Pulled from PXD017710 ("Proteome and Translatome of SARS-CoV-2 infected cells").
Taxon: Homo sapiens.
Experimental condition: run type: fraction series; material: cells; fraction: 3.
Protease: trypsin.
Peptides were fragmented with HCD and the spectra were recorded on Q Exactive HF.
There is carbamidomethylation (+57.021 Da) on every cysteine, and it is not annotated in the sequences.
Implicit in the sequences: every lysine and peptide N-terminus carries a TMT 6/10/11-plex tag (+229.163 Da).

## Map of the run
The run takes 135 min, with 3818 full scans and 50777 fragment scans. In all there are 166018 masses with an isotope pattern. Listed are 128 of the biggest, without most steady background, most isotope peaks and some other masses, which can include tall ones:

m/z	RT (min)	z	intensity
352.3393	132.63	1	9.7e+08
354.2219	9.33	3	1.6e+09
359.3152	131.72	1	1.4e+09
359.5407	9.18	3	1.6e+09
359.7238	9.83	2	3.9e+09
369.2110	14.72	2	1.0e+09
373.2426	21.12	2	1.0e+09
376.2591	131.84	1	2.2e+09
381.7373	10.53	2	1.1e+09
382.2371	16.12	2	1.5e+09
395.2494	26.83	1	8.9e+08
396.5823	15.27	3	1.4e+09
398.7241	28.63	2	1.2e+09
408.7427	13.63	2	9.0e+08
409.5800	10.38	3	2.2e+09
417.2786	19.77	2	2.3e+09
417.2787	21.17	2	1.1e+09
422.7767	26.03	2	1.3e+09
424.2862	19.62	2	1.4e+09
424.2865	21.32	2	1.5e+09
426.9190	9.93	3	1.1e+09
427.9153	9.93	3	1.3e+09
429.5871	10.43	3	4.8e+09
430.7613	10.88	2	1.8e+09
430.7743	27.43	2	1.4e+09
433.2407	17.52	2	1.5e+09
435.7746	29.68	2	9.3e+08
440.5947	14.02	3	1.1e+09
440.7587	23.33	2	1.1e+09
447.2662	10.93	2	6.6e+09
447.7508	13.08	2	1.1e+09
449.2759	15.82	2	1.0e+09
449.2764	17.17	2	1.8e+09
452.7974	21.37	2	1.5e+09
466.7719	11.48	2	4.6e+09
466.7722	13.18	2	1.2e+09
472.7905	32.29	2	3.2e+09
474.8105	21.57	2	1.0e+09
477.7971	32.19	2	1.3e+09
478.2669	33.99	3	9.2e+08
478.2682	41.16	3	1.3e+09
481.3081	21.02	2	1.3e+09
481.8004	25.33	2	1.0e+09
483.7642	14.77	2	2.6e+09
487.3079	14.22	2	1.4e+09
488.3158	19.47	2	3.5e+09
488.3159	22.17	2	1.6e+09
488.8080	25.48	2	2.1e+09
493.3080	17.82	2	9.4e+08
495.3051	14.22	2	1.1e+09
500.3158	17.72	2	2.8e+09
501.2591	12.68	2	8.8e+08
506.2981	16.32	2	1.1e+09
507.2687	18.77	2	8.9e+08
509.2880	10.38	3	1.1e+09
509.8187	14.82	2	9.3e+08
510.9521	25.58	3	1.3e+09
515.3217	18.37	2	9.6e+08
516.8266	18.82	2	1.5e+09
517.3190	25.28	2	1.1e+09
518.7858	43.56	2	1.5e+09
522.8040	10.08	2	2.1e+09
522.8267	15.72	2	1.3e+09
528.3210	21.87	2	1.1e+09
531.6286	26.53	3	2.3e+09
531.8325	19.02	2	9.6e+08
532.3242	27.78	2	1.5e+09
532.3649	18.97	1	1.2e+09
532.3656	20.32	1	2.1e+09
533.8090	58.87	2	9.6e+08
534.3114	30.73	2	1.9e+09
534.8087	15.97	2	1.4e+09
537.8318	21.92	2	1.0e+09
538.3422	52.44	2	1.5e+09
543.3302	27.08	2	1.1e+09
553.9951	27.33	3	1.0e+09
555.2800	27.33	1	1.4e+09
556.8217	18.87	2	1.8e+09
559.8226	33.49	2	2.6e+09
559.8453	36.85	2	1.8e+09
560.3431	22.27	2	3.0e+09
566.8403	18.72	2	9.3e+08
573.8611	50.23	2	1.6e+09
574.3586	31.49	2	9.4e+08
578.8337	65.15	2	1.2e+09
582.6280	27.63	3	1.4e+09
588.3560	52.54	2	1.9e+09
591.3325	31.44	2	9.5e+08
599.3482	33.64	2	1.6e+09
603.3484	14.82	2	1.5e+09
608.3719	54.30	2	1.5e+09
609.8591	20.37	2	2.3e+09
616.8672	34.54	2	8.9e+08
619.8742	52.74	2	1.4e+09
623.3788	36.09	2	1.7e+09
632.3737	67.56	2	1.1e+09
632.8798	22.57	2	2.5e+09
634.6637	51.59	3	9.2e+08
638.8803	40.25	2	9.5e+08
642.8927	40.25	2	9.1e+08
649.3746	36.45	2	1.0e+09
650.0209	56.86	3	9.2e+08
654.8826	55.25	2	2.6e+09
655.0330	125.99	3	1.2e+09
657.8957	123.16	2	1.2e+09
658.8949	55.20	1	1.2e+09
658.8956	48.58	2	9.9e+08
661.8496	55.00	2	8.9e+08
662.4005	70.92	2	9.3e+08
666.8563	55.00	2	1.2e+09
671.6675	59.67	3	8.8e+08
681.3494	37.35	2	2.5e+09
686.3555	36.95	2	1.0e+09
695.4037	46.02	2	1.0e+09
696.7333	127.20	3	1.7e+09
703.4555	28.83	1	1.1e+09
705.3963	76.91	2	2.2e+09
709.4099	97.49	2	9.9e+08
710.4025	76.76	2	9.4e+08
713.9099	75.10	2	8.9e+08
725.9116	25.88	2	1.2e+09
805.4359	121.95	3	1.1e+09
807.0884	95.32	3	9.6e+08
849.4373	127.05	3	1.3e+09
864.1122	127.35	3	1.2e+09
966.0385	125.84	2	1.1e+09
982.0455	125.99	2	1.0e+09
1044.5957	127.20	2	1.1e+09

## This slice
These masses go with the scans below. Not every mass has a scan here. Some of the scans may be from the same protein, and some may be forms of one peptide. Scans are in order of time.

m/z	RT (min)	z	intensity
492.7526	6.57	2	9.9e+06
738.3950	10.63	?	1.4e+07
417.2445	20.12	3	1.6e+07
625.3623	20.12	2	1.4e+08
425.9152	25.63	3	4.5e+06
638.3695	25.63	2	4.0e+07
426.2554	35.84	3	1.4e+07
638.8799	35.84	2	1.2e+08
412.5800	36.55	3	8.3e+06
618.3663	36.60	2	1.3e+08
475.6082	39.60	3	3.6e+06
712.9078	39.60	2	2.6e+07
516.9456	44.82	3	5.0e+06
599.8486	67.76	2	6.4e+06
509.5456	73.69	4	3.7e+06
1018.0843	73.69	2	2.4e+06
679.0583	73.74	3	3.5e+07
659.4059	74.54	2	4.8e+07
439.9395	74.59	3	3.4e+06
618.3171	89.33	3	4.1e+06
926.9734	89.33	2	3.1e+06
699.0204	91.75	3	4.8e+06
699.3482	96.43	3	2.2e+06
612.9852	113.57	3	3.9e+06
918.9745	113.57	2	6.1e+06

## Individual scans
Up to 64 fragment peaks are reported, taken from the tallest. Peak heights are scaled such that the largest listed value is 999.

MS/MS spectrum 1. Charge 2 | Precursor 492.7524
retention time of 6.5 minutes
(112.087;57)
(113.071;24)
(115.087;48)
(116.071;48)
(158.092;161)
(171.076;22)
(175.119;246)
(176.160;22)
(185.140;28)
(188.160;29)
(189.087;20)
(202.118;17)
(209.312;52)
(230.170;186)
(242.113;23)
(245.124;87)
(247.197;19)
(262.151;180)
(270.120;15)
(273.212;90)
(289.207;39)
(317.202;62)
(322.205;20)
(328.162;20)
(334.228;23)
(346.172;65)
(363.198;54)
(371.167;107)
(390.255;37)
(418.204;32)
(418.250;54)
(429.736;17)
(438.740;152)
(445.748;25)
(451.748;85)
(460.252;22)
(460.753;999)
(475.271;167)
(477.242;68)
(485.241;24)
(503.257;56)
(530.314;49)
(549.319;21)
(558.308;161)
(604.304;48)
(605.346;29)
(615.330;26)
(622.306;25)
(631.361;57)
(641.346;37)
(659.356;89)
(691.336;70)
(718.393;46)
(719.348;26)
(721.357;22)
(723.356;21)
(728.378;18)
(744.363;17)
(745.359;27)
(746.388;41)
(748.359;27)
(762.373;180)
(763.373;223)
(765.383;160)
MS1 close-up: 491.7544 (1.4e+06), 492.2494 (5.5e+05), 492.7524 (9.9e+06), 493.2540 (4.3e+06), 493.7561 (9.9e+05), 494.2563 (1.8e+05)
Candidate sequences: {"STGM(+15.99)TSR": 0.85, "anything else": 0.15}
Fragment ions: 175.119 -> y1; 262.151 -> y2; 363.198 -> y3; 317.202 -> b1; 418.250 -> b2; 475.271 -> b3; 622.306 -> b4; 723.356 -> b5; 158.092 -> y1-NH3; 245.124 -> y2-NH3; 346.172 -> y3-NH3; 503.257 -> y5-CH4SO; 604.304 -> y6-CH4SO; 558.308 -> b4-CH4SO; 659.356 -> b5-CH4SO; 746.388 -> b6-CH4SO; 289.207 -> a1; 390.255 -> a2; 460.753 -> prec-CH4SO²⁺; 112.087 -> imm(R-NH3); 230.170 -> intact tag

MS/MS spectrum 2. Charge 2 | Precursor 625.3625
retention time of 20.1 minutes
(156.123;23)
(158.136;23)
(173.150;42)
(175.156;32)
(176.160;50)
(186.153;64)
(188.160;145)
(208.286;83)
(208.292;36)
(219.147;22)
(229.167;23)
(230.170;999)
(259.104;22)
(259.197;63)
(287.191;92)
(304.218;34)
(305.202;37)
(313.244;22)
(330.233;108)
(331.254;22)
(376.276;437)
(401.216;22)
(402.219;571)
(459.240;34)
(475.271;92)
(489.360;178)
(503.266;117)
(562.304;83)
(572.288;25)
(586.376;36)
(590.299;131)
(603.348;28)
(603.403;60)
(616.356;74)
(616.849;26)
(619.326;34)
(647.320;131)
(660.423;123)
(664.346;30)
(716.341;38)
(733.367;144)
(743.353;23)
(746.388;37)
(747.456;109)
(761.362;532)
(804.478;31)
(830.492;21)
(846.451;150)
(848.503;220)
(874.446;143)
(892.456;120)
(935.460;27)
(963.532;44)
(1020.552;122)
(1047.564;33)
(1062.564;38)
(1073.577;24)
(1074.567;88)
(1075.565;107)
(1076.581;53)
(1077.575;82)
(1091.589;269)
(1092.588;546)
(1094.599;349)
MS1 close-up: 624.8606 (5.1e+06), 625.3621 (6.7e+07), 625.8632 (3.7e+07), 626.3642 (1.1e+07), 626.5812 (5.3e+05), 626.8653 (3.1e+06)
Candidate sequences: {"GDTSGNLK": 0.99}
Fragment ions: 376.276 -> y1; 489.360 -> y2; 603.403 -> y3; 660.423 -> y4; 747.456 -> y5; 848.503 -> y6; 963.532 -> y7; 287.191 -> b1; 402.219 -> b2; 503.266 -> b3; 590.299 -> b4; 647.320 -> b5; 761.362 -> b6; 874.446 -> b7; 586.376 -> y3-NH3; 830.492 -> y6-H2O; 572.288 -> b4-H2O; 743.353 -> b6-H2O; 259.197 -> a1; 475.271 -> a3; 562.304 -> a4; 619.326 -> a5; 733.367 -> a6; 846.451 -> a7; 616.356 -> prec-H2O²⁺; 616.849 -> prec-NH3²⁺; 259.104 -> int. SGN; 230.170 -> intact tag

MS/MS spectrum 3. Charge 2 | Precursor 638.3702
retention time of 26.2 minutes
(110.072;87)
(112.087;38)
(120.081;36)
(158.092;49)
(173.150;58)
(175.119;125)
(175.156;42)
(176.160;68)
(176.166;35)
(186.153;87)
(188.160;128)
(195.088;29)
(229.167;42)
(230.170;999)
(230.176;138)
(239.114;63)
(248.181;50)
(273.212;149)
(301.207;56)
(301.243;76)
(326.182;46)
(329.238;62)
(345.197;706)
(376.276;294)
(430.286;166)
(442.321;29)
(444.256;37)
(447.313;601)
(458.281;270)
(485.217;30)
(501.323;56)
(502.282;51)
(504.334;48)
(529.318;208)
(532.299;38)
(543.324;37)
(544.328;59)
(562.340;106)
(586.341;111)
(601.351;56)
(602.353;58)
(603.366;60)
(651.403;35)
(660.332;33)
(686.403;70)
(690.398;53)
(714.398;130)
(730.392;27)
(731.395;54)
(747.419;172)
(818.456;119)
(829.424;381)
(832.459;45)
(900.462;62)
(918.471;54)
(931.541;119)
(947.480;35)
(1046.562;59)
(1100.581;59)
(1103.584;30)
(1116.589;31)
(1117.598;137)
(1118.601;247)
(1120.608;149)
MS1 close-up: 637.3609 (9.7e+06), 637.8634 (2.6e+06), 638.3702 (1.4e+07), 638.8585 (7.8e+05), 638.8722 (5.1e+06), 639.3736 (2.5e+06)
Candidate sequences: {"DLAGQDAK": 0.99}
Fragment ions: 376.276 -> y1; 447.313 -> y2; 562.340 -> y3; 690.398 -> y4; 747.419 -> y5; 818.456 -> y6; 931.541 -> y7; 345.197 -> b1; 458.281 -> b2; 529.318 -> b3; 586.341 -> b4; 714.398 -> b5; 829.424 -> b6; 900.462 -> b7; 544.328 -> y3-H2O; 730.392 -> y5-NH3; 430.286 -> a2; 501.323 -> a3; 686.403 -> a5; 230.170 -> intact tag

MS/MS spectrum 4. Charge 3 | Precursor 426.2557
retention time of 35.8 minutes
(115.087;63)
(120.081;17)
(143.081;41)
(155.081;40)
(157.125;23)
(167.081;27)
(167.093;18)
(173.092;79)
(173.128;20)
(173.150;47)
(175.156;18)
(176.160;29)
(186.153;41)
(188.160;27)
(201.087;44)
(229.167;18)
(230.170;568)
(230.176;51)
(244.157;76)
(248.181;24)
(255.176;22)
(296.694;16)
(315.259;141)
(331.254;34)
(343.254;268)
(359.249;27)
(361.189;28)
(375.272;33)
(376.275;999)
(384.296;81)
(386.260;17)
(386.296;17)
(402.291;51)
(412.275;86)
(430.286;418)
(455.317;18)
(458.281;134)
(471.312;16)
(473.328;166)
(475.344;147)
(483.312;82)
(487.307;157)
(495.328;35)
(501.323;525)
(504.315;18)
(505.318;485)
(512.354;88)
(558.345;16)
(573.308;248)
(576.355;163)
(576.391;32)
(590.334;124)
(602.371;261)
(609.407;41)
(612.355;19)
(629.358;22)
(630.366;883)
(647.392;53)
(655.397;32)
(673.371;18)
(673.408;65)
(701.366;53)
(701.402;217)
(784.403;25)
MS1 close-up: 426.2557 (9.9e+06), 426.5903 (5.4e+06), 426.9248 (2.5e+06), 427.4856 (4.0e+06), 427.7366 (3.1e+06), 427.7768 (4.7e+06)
Candidate sequences: {"LSAEAAEK": 0.99}
Fragment ions: 376.275 -> y1; 505.318 -> y2; 576.355 -> y3; 647.392 -> y4; 343.254 -> b1; 430.286 -> b2; 501.323 -> b3; 630.366 -> b4; 701.402 -> b5; 359.249 -> y1-NH3; 487.307 -> y2-H2O; 244.157 -> y2-H2O²⁺; 558.345 -> y3-H2O; 412.275 -> b2-H2O; 483.312 -> b3-H2O; 612.355 -> b4-H2O; 315.259 -> a1; 402.291 -> a2; 473.328 -> a3; 602.371 -> a4; 673.408 -> a5; 115.087 -> int. AA-CO; 143.081 -> int. AA; 173.092 -> int. AE-CO; 201.087 -> int. AE; 230.170 -> intact tag

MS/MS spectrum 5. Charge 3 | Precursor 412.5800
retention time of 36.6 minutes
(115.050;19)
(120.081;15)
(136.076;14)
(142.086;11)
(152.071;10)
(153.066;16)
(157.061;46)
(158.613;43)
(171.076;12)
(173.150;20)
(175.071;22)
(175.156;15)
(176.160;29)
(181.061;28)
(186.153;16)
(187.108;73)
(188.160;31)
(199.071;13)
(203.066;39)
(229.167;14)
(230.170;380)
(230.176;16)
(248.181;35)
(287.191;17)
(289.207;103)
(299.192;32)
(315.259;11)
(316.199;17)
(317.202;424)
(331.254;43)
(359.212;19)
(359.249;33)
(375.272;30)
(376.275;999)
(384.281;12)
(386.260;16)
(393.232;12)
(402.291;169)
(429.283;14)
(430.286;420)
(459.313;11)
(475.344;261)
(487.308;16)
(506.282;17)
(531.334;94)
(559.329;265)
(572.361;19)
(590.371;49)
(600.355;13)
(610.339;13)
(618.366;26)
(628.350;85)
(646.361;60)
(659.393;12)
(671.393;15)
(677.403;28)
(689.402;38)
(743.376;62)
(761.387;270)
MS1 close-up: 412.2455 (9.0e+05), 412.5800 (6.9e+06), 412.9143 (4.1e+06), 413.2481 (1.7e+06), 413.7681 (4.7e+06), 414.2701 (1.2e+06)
Candidate sequences: {"SLESDVK": 0.99}
Fragment ions: 376.275 -> y1; 475.344 -> y2; 590.371 -> y3; 677.403 -> y4; 317.202 -> b1; 430.286 -> b2; 559.329 -> b3; 646.361 -> b4; 761.387 -> b5; 359.249 -> y1-NH3; 572.361 -> y3-H2O; 659.393 -> y4-H2O; 628.350 -> b4-H2O; 743.376 -> b5-H2O; 289.207 -> a1; 402.291 -> a2; 531.334 -> a3; 618.366 -> prec²⁺; 175.071 -> int. SD-CO; 203.066 -> int. SD; 230.170 -> intact tag

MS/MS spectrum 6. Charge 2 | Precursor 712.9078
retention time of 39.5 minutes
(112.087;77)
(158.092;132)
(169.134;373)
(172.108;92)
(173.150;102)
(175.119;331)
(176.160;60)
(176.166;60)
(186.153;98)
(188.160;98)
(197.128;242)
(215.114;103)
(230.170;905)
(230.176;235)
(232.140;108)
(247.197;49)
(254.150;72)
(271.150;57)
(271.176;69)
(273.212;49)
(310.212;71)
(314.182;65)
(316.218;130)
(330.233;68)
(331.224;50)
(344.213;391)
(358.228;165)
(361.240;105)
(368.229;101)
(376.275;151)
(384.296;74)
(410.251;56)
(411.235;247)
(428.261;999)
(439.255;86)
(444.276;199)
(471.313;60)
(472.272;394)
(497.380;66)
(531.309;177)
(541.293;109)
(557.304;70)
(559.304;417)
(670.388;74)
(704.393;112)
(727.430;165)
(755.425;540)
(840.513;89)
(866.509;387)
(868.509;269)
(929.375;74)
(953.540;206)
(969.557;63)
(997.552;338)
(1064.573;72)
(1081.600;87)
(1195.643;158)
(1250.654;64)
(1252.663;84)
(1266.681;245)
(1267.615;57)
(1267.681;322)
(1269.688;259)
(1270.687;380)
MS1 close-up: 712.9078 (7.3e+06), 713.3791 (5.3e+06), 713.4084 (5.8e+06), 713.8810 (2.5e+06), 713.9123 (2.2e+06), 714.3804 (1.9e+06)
Candidate sequences: {"NQSPVLEPVGR": 0.99}
Fragment ions: 175.119 -> y1; 232.140 -> y2; 428.261 -> y4; 557.304 -> y5; 670.388 -> y6; 866.509 -> y8; 953.540 -> y9; 1081.600 -> y10; 344.213 -> b1; 472.272 -> b2; 559.304 -> b3; 755.425 -> b5; 868.509 -> b6; 997.552 -> b7; 158.092 -> y1-NH3; 215.114 -> y2-NH3; 314.182 -> y3-NH3; 410.251 -> y4-H2O; 411.235 -> y4-NH3; 1064.573 -> y10-NH3; 316.218 -> a1; 444.276 -> a2; 531.309 -> a3; 727.430 -> a5; 840.513 -> a6; 969.557 -> a7; 704.393 -> prec-NH3²⁺; 169.134 -> int. PV-CO; 197.128 -> int. PV; 254.150 -> int. PVG; 310.212 -> int. PVL; 439.255 -> int. PVLE; 112.087 -> imm(R-NH3); 230.170 -> intact tag

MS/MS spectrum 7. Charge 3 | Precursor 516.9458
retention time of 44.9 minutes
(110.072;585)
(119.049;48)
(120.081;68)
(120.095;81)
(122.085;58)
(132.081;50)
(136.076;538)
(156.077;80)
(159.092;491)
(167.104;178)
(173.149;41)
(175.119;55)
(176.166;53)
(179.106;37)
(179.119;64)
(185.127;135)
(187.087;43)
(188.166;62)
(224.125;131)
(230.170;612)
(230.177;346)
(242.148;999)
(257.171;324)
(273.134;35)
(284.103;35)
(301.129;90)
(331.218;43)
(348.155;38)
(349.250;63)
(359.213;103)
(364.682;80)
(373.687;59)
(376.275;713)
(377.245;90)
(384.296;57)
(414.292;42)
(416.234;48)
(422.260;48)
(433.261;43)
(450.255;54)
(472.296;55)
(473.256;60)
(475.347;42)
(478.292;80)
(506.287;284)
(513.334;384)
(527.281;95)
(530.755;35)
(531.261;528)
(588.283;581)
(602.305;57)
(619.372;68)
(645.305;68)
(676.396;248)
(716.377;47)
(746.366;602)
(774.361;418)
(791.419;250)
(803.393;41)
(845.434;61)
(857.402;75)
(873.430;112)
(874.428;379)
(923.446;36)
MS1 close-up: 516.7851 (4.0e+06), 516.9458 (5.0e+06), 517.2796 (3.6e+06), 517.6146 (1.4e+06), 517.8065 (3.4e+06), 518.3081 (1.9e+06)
Candidate sequences: {"EGDGWVYHK": 0.99}
Fragment ions: 376.275 -> y1; 513.334 -> y2; 257.171 -> y2²⁺; 676.396 -> y3; 359.213 -> b1; 416.234 -> b2; 531.261 -> b3; 588.283 -> b4; 774.361 -> b5; 873.430 -> b6; 331.218 -> a1; 746.366 -> a5; 845.434 -> a6; 273.134 -> int. YH-CO; 301.129 -> int. YH; 110.072 -> imm(H); 136.076 -> imm(Y); 159.092 -> imm(W); 230.170 -> intact tag

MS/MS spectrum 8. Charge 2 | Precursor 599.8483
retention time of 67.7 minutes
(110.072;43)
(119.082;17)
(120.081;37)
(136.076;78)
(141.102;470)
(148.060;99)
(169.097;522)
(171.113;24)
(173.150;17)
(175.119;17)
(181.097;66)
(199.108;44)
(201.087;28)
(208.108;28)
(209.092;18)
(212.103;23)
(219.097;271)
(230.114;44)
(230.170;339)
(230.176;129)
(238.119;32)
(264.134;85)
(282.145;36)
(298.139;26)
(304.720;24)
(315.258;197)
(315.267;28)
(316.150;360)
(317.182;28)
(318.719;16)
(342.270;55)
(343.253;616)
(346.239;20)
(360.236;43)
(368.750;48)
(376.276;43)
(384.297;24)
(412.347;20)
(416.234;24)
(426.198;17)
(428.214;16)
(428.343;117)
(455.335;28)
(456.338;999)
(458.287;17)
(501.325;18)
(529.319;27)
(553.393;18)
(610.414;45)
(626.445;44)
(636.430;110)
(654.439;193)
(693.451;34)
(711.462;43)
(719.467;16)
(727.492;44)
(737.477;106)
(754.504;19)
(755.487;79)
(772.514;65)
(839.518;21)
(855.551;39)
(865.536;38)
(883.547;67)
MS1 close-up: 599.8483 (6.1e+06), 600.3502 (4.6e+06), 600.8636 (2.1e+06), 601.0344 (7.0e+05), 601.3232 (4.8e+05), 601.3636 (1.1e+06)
Candidate sequences: {"IIPTTQPAE": 0.99}
Fragment ions: 148.060 -> y1; 219.097 -> y2; 316.150 -> y3; 343.253 -> b1; 456.338 -> b2; 553.393 -> b3; 654.439 -> b4; 755.487 -> b5; 883.547 -> b6; 201.087 -> y2-H2O; 298.139 -> y3-H2O; 426.198 -> y4-H2O; 636.430 -> b4-H2O; 737.477 -> b5-H2O; 865.536 -> b6-H2O; 315.258 -> a1; 428.343 -> a2; 626.445 -> a4; 727.492 -> a5; 855.551 -> a6; 141.102 -> int. PA-CO; 169.097 -> int. PA; 171.113 -> int. PT-CO; 181.097 -> int. PT-H2O; 199.108 -> int. PT; 212.103 -> int. TQ-H2O; 230.114 -> int. TQ; 428.214 -> int. PTTQ; 230.170 -> intact tag

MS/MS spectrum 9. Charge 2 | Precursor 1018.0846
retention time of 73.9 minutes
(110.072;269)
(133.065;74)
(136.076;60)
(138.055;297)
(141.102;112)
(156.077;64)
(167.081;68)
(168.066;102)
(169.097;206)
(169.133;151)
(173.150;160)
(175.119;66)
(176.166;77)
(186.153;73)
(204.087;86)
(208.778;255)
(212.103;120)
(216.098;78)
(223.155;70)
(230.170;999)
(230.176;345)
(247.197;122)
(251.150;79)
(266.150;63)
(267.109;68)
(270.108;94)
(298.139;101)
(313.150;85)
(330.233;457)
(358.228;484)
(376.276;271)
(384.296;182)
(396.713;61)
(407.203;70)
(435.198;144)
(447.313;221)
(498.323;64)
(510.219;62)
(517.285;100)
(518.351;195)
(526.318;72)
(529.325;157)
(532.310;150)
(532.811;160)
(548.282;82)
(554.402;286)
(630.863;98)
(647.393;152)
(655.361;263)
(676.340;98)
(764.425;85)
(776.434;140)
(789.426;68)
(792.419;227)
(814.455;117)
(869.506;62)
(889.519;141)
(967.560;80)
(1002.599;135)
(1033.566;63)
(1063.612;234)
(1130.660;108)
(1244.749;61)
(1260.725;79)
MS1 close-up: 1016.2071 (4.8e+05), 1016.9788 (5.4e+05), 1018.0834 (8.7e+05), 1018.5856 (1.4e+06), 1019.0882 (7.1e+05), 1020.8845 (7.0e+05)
Candidate sequences: {"QPAEHLQLLEEAAK": 0.99}
Fragment ions: 376.276 -> y1; 447.313 -> y2; 518.351 -> y3; 647.393 -> y4; 776.434 -> y5; 889.519 -> y6; 1002.599 -> y7; 1130.660 -> y8; 358.228 -> b1; 526.318 -> b3; 655.361 -> b4; 792.419 -> b5; 1033.566 -> b7; 517.285 -> b7²⁺; 330.233 -> a1; 498.323 -> a3; 764.425 -> a5; 298.139 -> int. PAE; 435.198 -> int. PAEH; 548.282 -> int. PAEHL; 676.340 -> int. PAEHLQ; 110.072 -> imm(H); 230.170 -> intact tag

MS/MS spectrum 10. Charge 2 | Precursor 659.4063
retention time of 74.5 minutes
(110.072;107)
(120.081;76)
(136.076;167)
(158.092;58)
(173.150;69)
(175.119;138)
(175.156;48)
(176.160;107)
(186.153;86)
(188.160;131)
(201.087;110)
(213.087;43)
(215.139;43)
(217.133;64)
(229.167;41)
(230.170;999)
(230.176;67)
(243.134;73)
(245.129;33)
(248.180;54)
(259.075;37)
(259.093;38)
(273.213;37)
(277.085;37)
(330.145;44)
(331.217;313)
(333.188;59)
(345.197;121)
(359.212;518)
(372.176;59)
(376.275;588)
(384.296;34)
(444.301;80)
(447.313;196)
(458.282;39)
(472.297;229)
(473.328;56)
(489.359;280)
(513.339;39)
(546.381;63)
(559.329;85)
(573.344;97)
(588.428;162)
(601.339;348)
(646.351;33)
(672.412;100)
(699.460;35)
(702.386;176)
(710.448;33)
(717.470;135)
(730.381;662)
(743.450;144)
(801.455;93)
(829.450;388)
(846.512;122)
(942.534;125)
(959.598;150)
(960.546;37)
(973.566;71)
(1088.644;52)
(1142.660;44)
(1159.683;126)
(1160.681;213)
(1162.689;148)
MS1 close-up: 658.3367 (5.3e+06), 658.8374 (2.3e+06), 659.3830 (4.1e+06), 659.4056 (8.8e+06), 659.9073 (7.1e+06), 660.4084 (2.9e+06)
Candidate sequences: {"ELEEVLK": 0.50, "ELEEVIK": 0.50}
The sequence fits with Ile and with Leu.
Fragment ions (first sequence): 376.275 -> y1; 489.359 -> y2; 588.428 -> y3; 717.470 -> y4; 846.512 -> y5; 959.598 -> y6; 359.212 -> b1; 472.297 -> b2; 601.339 -> b3; 730.381 -> b4; 829.450 -> b5; 942.534 -> b6; 699.460 -> y4-H2O; 331.217 -> a1; 444.301 -> a2; 573.344 -> a3; 702.386 -> a4; 801.455 -> a5; 215.139 -> int. LE-CO; 243.134 -> int. LE; 259.093 -> int. EE; 372.176 -> int. LEE; 230.170 -> intact tag

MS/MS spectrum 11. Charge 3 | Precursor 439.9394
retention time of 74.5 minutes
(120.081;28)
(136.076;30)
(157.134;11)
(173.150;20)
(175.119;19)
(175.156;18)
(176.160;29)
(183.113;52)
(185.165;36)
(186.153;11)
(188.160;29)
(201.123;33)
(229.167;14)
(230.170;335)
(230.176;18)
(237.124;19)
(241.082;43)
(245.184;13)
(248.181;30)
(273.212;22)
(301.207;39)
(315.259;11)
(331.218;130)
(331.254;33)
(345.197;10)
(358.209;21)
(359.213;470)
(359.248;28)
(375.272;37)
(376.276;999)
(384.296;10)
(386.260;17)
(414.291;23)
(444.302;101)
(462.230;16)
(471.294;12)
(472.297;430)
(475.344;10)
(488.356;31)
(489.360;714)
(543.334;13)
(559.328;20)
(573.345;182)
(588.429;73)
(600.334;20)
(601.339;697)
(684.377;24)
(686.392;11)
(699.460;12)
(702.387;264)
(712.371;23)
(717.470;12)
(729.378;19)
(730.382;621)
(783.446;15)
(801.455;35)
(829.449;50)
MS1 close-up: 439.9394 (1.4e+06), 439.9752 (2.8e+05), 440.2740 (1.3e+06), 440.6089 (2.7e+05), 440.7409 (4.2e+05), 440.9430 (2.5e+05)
Candidate sequences: {"ELEEVLK": 0.50, "ELEEVIK": 0.50}
The sequence fits with Ile and with Leu.
Fragment ions (first sequence): 376.276 -> y1; 489.360 -> y2; 245.184 -> y2²⁺; 588.429 -> y3; 717.470 -> y4; 359.213 -> b1; 472.297 -> b2; 601.339 -> b3; 730.382 -> b4; 829.449 -> b5; 359.248 -> y1-NH3; 699.460 -> y4-H2O; 471.294 -> y6-H2O²⁺; 712.371 -> b4-H2O; 331.218 -> a1; 444.302 -> a2; 573.345 -> a3; 702.387 -> a4; 801.455 -> a5; 230.170 -> intact tag

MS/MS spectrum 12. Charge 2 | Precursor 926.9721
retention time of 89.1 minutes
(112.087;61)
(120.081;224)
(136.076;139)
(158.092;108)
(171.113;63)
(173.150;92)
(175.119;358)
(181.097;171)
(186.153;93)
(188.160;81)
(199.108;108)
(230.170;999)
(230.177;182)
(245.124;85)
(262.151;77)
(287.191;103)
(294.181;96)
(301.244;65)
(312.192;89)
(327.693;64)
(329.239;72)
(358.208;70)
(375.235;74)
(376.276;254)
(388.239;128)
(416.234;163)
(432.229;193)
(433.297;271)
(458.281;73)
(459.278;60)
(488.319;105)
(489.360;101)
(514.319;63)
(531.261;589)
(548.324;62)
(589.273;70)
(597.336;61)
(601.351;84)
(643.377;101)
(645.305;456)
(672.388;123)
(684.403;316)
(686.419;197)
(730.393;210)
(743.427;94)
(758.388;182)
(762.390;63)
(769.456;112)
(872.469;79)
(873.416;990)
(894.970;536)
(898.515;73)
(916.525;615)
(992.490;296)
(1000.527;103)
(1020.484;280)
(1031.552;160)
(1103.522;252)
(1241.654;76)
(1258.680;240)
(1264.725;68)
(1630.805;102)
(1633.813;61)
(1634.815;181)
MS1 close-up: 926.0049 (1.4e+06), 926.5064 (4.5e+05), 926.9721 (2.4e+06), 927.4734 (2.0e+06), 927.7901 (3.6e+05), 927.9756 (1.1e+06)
Candidate sequences: {"GEDNIDFM(+15.99)PTILSR": 0.99}
Fragment ions: 175.119 -> y1; 262.151 -> y2; 375.235 -> y3; 488.319 -> y4; 686.419 -> y6; 287.191 -> b1; 416.234 -> b2; 531.261 -> b3; 645.305 -> b4; 758.388 -> b5; 873.416 -> b6; 1020.484 -> b7; 158.092 -> y1-NH3; 245.124 -> y2-NH3; 358.208 -> y3-NH3; 769.456 -> y7-CH4SO; 916.525 -> y8-CH4SO; 1031.552 -> y9-CH4SO; 1258.680 -> y11-CH4SO; 1103.522 -> b8-CH4SO; 388.239 -> a2; 730.393 -> a5; 992.490 -> a7; 894.970 -> prec-CH4SO²⁺; 294.181 -> int. PTI-H2O; 312.192 -> int. PTI; 112.087 -> imm(R-NH3); 120.081 -> imm(F); 230.170 -> intact tag

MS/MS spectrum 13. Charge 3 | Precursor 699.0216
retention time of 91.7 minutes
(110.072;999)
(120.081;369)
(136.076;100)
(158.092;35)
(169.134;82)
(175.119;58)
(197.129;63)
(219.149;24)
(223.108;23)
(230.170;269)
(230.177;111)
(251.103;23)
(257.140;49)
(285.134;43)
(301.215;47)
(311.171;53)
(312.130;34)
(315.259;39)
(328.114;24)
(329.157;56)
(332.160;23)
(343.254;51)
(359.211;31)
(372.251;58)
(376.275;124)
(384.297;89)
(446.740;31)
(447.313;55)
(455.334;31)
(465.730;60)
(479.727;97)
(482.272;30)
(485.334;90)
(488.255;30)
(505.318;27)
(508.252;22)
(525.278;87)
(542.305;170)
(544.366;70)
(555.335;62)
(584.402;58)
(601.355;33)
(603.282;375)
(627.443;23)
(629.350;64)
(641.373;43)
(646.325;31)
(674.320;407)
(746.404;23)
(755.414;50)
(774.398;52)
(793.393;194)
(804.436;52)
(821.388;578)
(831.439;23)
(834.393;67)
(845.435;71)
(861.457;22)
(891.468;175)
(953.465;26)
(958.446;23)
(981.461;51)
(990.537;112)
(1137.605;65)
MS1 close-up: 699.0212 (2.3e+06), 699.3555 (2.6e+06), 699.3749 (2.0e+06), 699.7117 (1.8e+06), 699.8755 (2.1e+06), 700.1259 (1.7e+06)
Candidate sequences: {"EEDAFHFVSYVPVNGR": 0.99}
Fragment ions: 175.119 -> y1; 542.305 -> y5; 641.373 -> y6; 804.436 -> y7; 891.468 -> y8; 990.537 -> y9; 1137.605 -> y10; 359.211 -> b1; 488.255 -> b2; 603.282 -> b3; 674.320 -> b4; 821.388 -> b5; 958.446 -> b6; 479.727 -> b6²⁺; 158.092 -> y1-NH3; 329.157 -> y3-NH3; 525.278 -> y5-NH3; 646.325 -> a4; 793.393 -> a5; 169.134 -> int. VP-CO; 197.129 -> int. VP; 223.108 -> int. SY-CO; 251.103 -> int. SY; 257.140 -> int. FH-CO; 285.134 -> int. FH; 311.171 -> int. PVN; 110.072 -> imm(H); 120.081 -> imm(F); 136.076 -> imm(Y); 230.170 -> intact tag

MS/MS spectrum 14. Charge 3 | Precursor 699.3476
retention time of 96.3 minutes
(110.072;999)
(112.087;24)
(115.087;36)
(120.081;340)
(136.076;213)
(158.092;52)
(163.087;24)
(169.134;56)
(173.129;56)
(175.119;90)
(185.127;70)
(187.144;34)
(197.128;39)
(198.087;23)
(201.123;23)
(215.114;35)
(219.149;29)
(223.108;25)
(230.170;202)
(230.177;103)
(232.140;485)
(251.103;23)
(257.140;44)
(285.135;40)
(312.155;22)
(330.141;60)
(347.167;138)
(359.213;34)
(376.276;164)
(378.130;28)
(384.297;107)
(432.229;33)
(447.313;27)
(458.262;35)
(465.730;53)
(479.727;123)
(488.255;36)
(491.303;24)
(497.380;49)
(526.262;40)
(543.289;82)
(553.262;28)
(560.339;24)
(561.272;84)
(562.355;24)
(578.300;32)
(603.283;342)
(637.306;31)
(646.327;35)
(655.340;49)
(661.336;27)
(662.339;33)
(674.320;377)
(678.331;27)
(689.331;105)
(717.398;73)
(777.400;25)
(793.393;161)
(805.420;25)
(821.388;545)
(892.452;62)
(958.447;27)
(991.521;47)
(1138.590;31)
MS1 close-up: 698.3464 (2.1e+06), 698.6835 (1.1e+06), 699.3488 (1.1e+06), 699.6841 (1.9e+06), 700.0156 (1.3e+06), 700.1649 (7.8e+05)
Relative to scan 13, the neutral mass is about 0.98 Da heavier. Recurring here: scan 13's b1, b2, b3, b4, b5, b6, b6²⁺ and y1. Shifted by that mass: scan 13's y5 to 543.289, y7 to 805.420, y8 to 892.452, y9 to 991.521, y10 to 1138.590.
Candidate sequences: {"EEDAFHFVSYVPVN(+0.98)GR": 0.99}
Fragment ions: 175.119 -> y1; 232.140 -> y2; 347.167 -> y3; 543.289 -> y5; 805.420 -> y7; 892.452 -> y8; 991.521 -> y9; 1138.590 -> y10; 359.213 -> b1; 488.255 -> b2; 603.283 -> b3; 674.320 -> b4; 821.388 -> b5; 958.447 -> b6; 479.727 -> b6²⁺; 553.262 -> b7²⁺; 158.092 -> y1-NH3; 215.114 -> y2-NH3; 330.141 -> y3-NH3; 526.262 -> y5-NH3; 637.306 -> b9-H2O²⁺; 646.327 -> a4; 793.393 -> a5; 169.134 -> int. VP-CO; 197.128 -> int. VP; 223.108 -> int. SY-CO; 251.103 -> int. SY; 257.140 -> int. FH-CO; 285.135 -> int. FH; 312.155 -> int. PVN(+0.98); 110.072 -> imm(H); 112.087 -> imm(R-NH3); 120.081 -> imm(F); 136.076 -> imm(Y); 230.170 -> intact tag

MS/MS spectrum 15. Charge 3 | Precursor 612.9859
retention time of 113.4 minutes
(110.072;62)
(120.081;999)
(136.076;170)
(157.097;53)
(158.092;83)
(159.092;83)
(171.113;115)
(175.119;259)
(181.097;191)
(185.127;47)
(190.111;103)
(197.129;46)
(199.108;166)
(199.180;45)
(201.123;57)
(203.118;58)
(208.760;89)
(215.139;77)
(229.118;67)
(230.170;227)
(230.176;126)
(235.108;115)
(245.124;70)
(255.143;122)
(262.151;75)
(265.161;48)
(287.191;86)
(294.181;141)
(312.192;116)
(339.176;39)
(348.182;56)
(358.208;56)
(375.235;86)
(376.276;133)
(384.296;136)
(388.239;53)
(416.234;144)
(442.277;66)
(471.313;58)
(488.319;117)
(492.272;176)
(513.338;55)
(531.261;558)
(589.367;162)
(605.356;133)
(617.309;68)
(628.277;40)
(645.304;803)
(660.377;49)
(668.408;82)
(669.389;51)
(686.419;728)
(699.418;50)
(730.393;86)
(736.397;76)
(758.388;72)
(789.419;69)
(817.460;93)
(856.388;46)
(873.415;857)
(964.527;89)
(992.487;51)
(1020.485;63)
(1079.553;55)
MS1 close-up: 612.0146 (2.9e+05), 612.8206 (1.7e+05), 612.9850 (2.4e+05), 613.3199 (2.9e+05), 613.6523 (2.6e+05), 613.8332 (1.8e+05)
Against scan 12, this peptide measures about 15.99 Da lighter. Shared peaks include that scan's b5, b6, b7, y1, y2, y3, y4 and y6.
Candidate sequences: {"GEDNIDFMPTILSR": 0.99}
Fragment ions: 175.119 -> y1; 262.151 -> y2; 375.235 -> y3; 488.319 -> y4; 589.367 -> y5; 686.419 -> y6; 817.460 -> y7; 964.527 -> y8; 1079.553 -> y9; 287.191 -> b1; 416.234 -> b2; 531.261 -> b3; 645.304 -> b4; 758.388 -> b5; 873.415 -> b6; 1020.485 -> b7; 158.092 -> y1-NH3; 245.124 -> y2-NH3; 358.208 -> y3-NH3; 668.408 -> y6-H2O; 669.389 -> y6-NH3; 628.277 -> b4-NH3; 856.388 -> b6-NH3; 388.239 -> a2; 617.309 -> a4; 730.393 -> a5; 992.487 -> a7; 171.113 -> int. PT-CO; 181.097 -> int. PT-H2O; 197.129 -> int. TI-H2O; 199.108 -> int. PT; 201.123 -> int. LS; 215.139 -> int. TI; 229.118 -> int. ID; 294.181 -> int. PTI-H2O; 312.192 -> int. PTI; 120.081 -> imm(F); 230.170 -> intact tag

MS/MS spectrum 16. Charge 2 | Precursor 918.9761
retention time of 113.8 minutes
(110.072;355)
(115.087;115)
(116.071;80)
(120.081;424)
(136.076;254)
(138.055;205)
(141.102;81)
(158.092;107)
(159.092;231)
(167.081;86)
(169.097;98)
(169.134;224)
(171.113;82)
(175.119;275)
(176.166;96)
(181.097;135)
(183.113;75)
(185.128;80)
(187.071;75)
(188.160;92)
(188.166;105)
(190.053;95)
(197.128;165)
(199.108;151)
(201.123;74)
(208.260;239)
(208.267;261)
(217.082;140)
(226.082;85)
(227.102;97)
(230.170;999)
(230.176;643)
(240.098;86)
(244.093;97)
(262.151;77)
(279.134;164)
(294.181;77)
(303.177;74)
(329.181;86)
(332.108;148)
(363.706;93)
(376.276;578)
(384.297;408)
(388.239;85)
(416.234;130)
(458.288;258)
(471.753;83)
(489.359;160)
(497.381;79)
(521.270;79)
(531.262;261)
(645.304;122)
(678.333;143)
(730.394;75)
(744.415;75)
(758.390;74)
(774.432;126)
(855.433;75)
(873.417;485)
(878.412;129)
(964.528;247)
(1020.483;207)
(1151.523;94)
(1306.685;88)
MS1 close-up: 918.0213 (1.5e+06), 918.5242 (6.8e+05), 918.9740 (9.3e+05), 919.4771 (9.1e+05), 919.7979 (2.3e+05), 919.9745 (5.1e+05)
Same neutral mass as scan 15, in a different charge state and at about the same time. The peaks in common include that scan's b3, b4, b5, b6, b7, y1, y2 and y8.
Candidate sequences: {"GEDNIDFMPTILSR": 0.99}
Fragment ions: 175.119 -> y1; 262.151 -> y2; 964.528 -> y8; 1306.685 -> y11; 416.234 -> b2; 531.262 -> b3; 645.304 -> b4; 758.390 -> b5; 873.417 -> b6; 1020.483 -> b7; 1151.523 -> b8; 158.092 -> y1-NH3; 388.239 -> a2; 730.394 -> a5; 120.081 -> imm(F); 230.170 -> intact tag

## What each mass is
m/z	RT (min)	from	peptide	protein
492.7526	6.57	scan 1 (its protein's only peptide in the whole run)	STGM(+15.99)TSR	CASP3 (rests on one peptide)
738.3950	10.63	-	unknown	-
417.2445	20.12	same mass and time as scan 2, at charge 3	GDTSGNLK	ANXA13
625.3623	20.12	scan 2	GDTSGNLK	ANXA13
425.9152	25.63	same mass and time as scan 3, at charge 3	DLAGQDAK	ANXA13
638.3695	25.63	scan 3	DLAGQDAK	ANXA13
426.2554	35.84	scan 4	LSAEAAEK	MCM5
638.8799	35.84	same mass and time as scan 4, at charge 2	LSAEAAEK	MCM5
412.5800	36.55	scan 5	SLESDVK	ANXA13
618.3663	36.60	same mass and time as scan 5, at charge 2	SLESDVK	ANXA13
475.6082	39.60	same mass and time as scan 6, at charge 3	NQSPVLEPVGR	RPS6KA3
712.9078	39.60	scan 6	NQSPVLEPVGR	RPS6KA3
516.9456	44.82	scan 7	EGDGWVYHK	OSBPL11
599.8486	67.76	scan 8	IIPTTQPAE	OSBPL11
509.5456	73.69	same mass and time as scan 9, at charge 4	QPAEHLQLLEEAAK	MCM5
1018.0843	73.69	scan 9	QPAEHLQLLEEAAK	MCM5
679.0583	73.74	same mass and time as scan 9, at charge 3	QPAEHLQLLEEAAK	MCM5
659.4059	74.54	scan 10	ELEEVLK (I or L uncertain)	ANXA13 (or a close relative)
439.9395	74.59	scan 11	ELEEVLK (I or L uncertain)	ANXA13 (or a close relative)
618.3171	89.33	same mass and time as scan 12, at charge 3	GEDNIDFM(+15.99)PTILSR	MCM5
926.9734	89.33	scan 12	GEDNIDFM(+15.99)PTILSR	MCM5
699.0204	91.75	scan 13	EEDAFHFVSYVPVNGR	UCHL5
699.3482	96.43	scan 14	EEDAFHFVSYVPVN(+0.98)GR	UCHL5
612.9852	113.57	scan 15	GEDNIDFMPTILSR	MCM5
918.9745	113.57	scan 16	GEDNIDFMPTILSR	MCM5

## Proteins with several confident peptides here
- Scans 2, 3, 5, 10 and 11: 4 peptides of Annexin A13 (ANXA13, P27216). These scans cover residues 63-69, 135-149 and 169-176 of its 316 residues. 1 of the peptides could also come from a close relative.
- Scans 4, 9, 12, 15 and 16: 3 peptides of DNA replication licensing factor MCM5 (MCM5, P33992). These scans cover residues 91-104, 500-513 and 574-581 of its 734 residues.
- Scans 7 and 8: 2 peptides of Oxysterol-binding protein-related protein 11 (OSBPL11, Q9BXB4). These scans cover residues 726-734 and 739-747 of its 747 residues.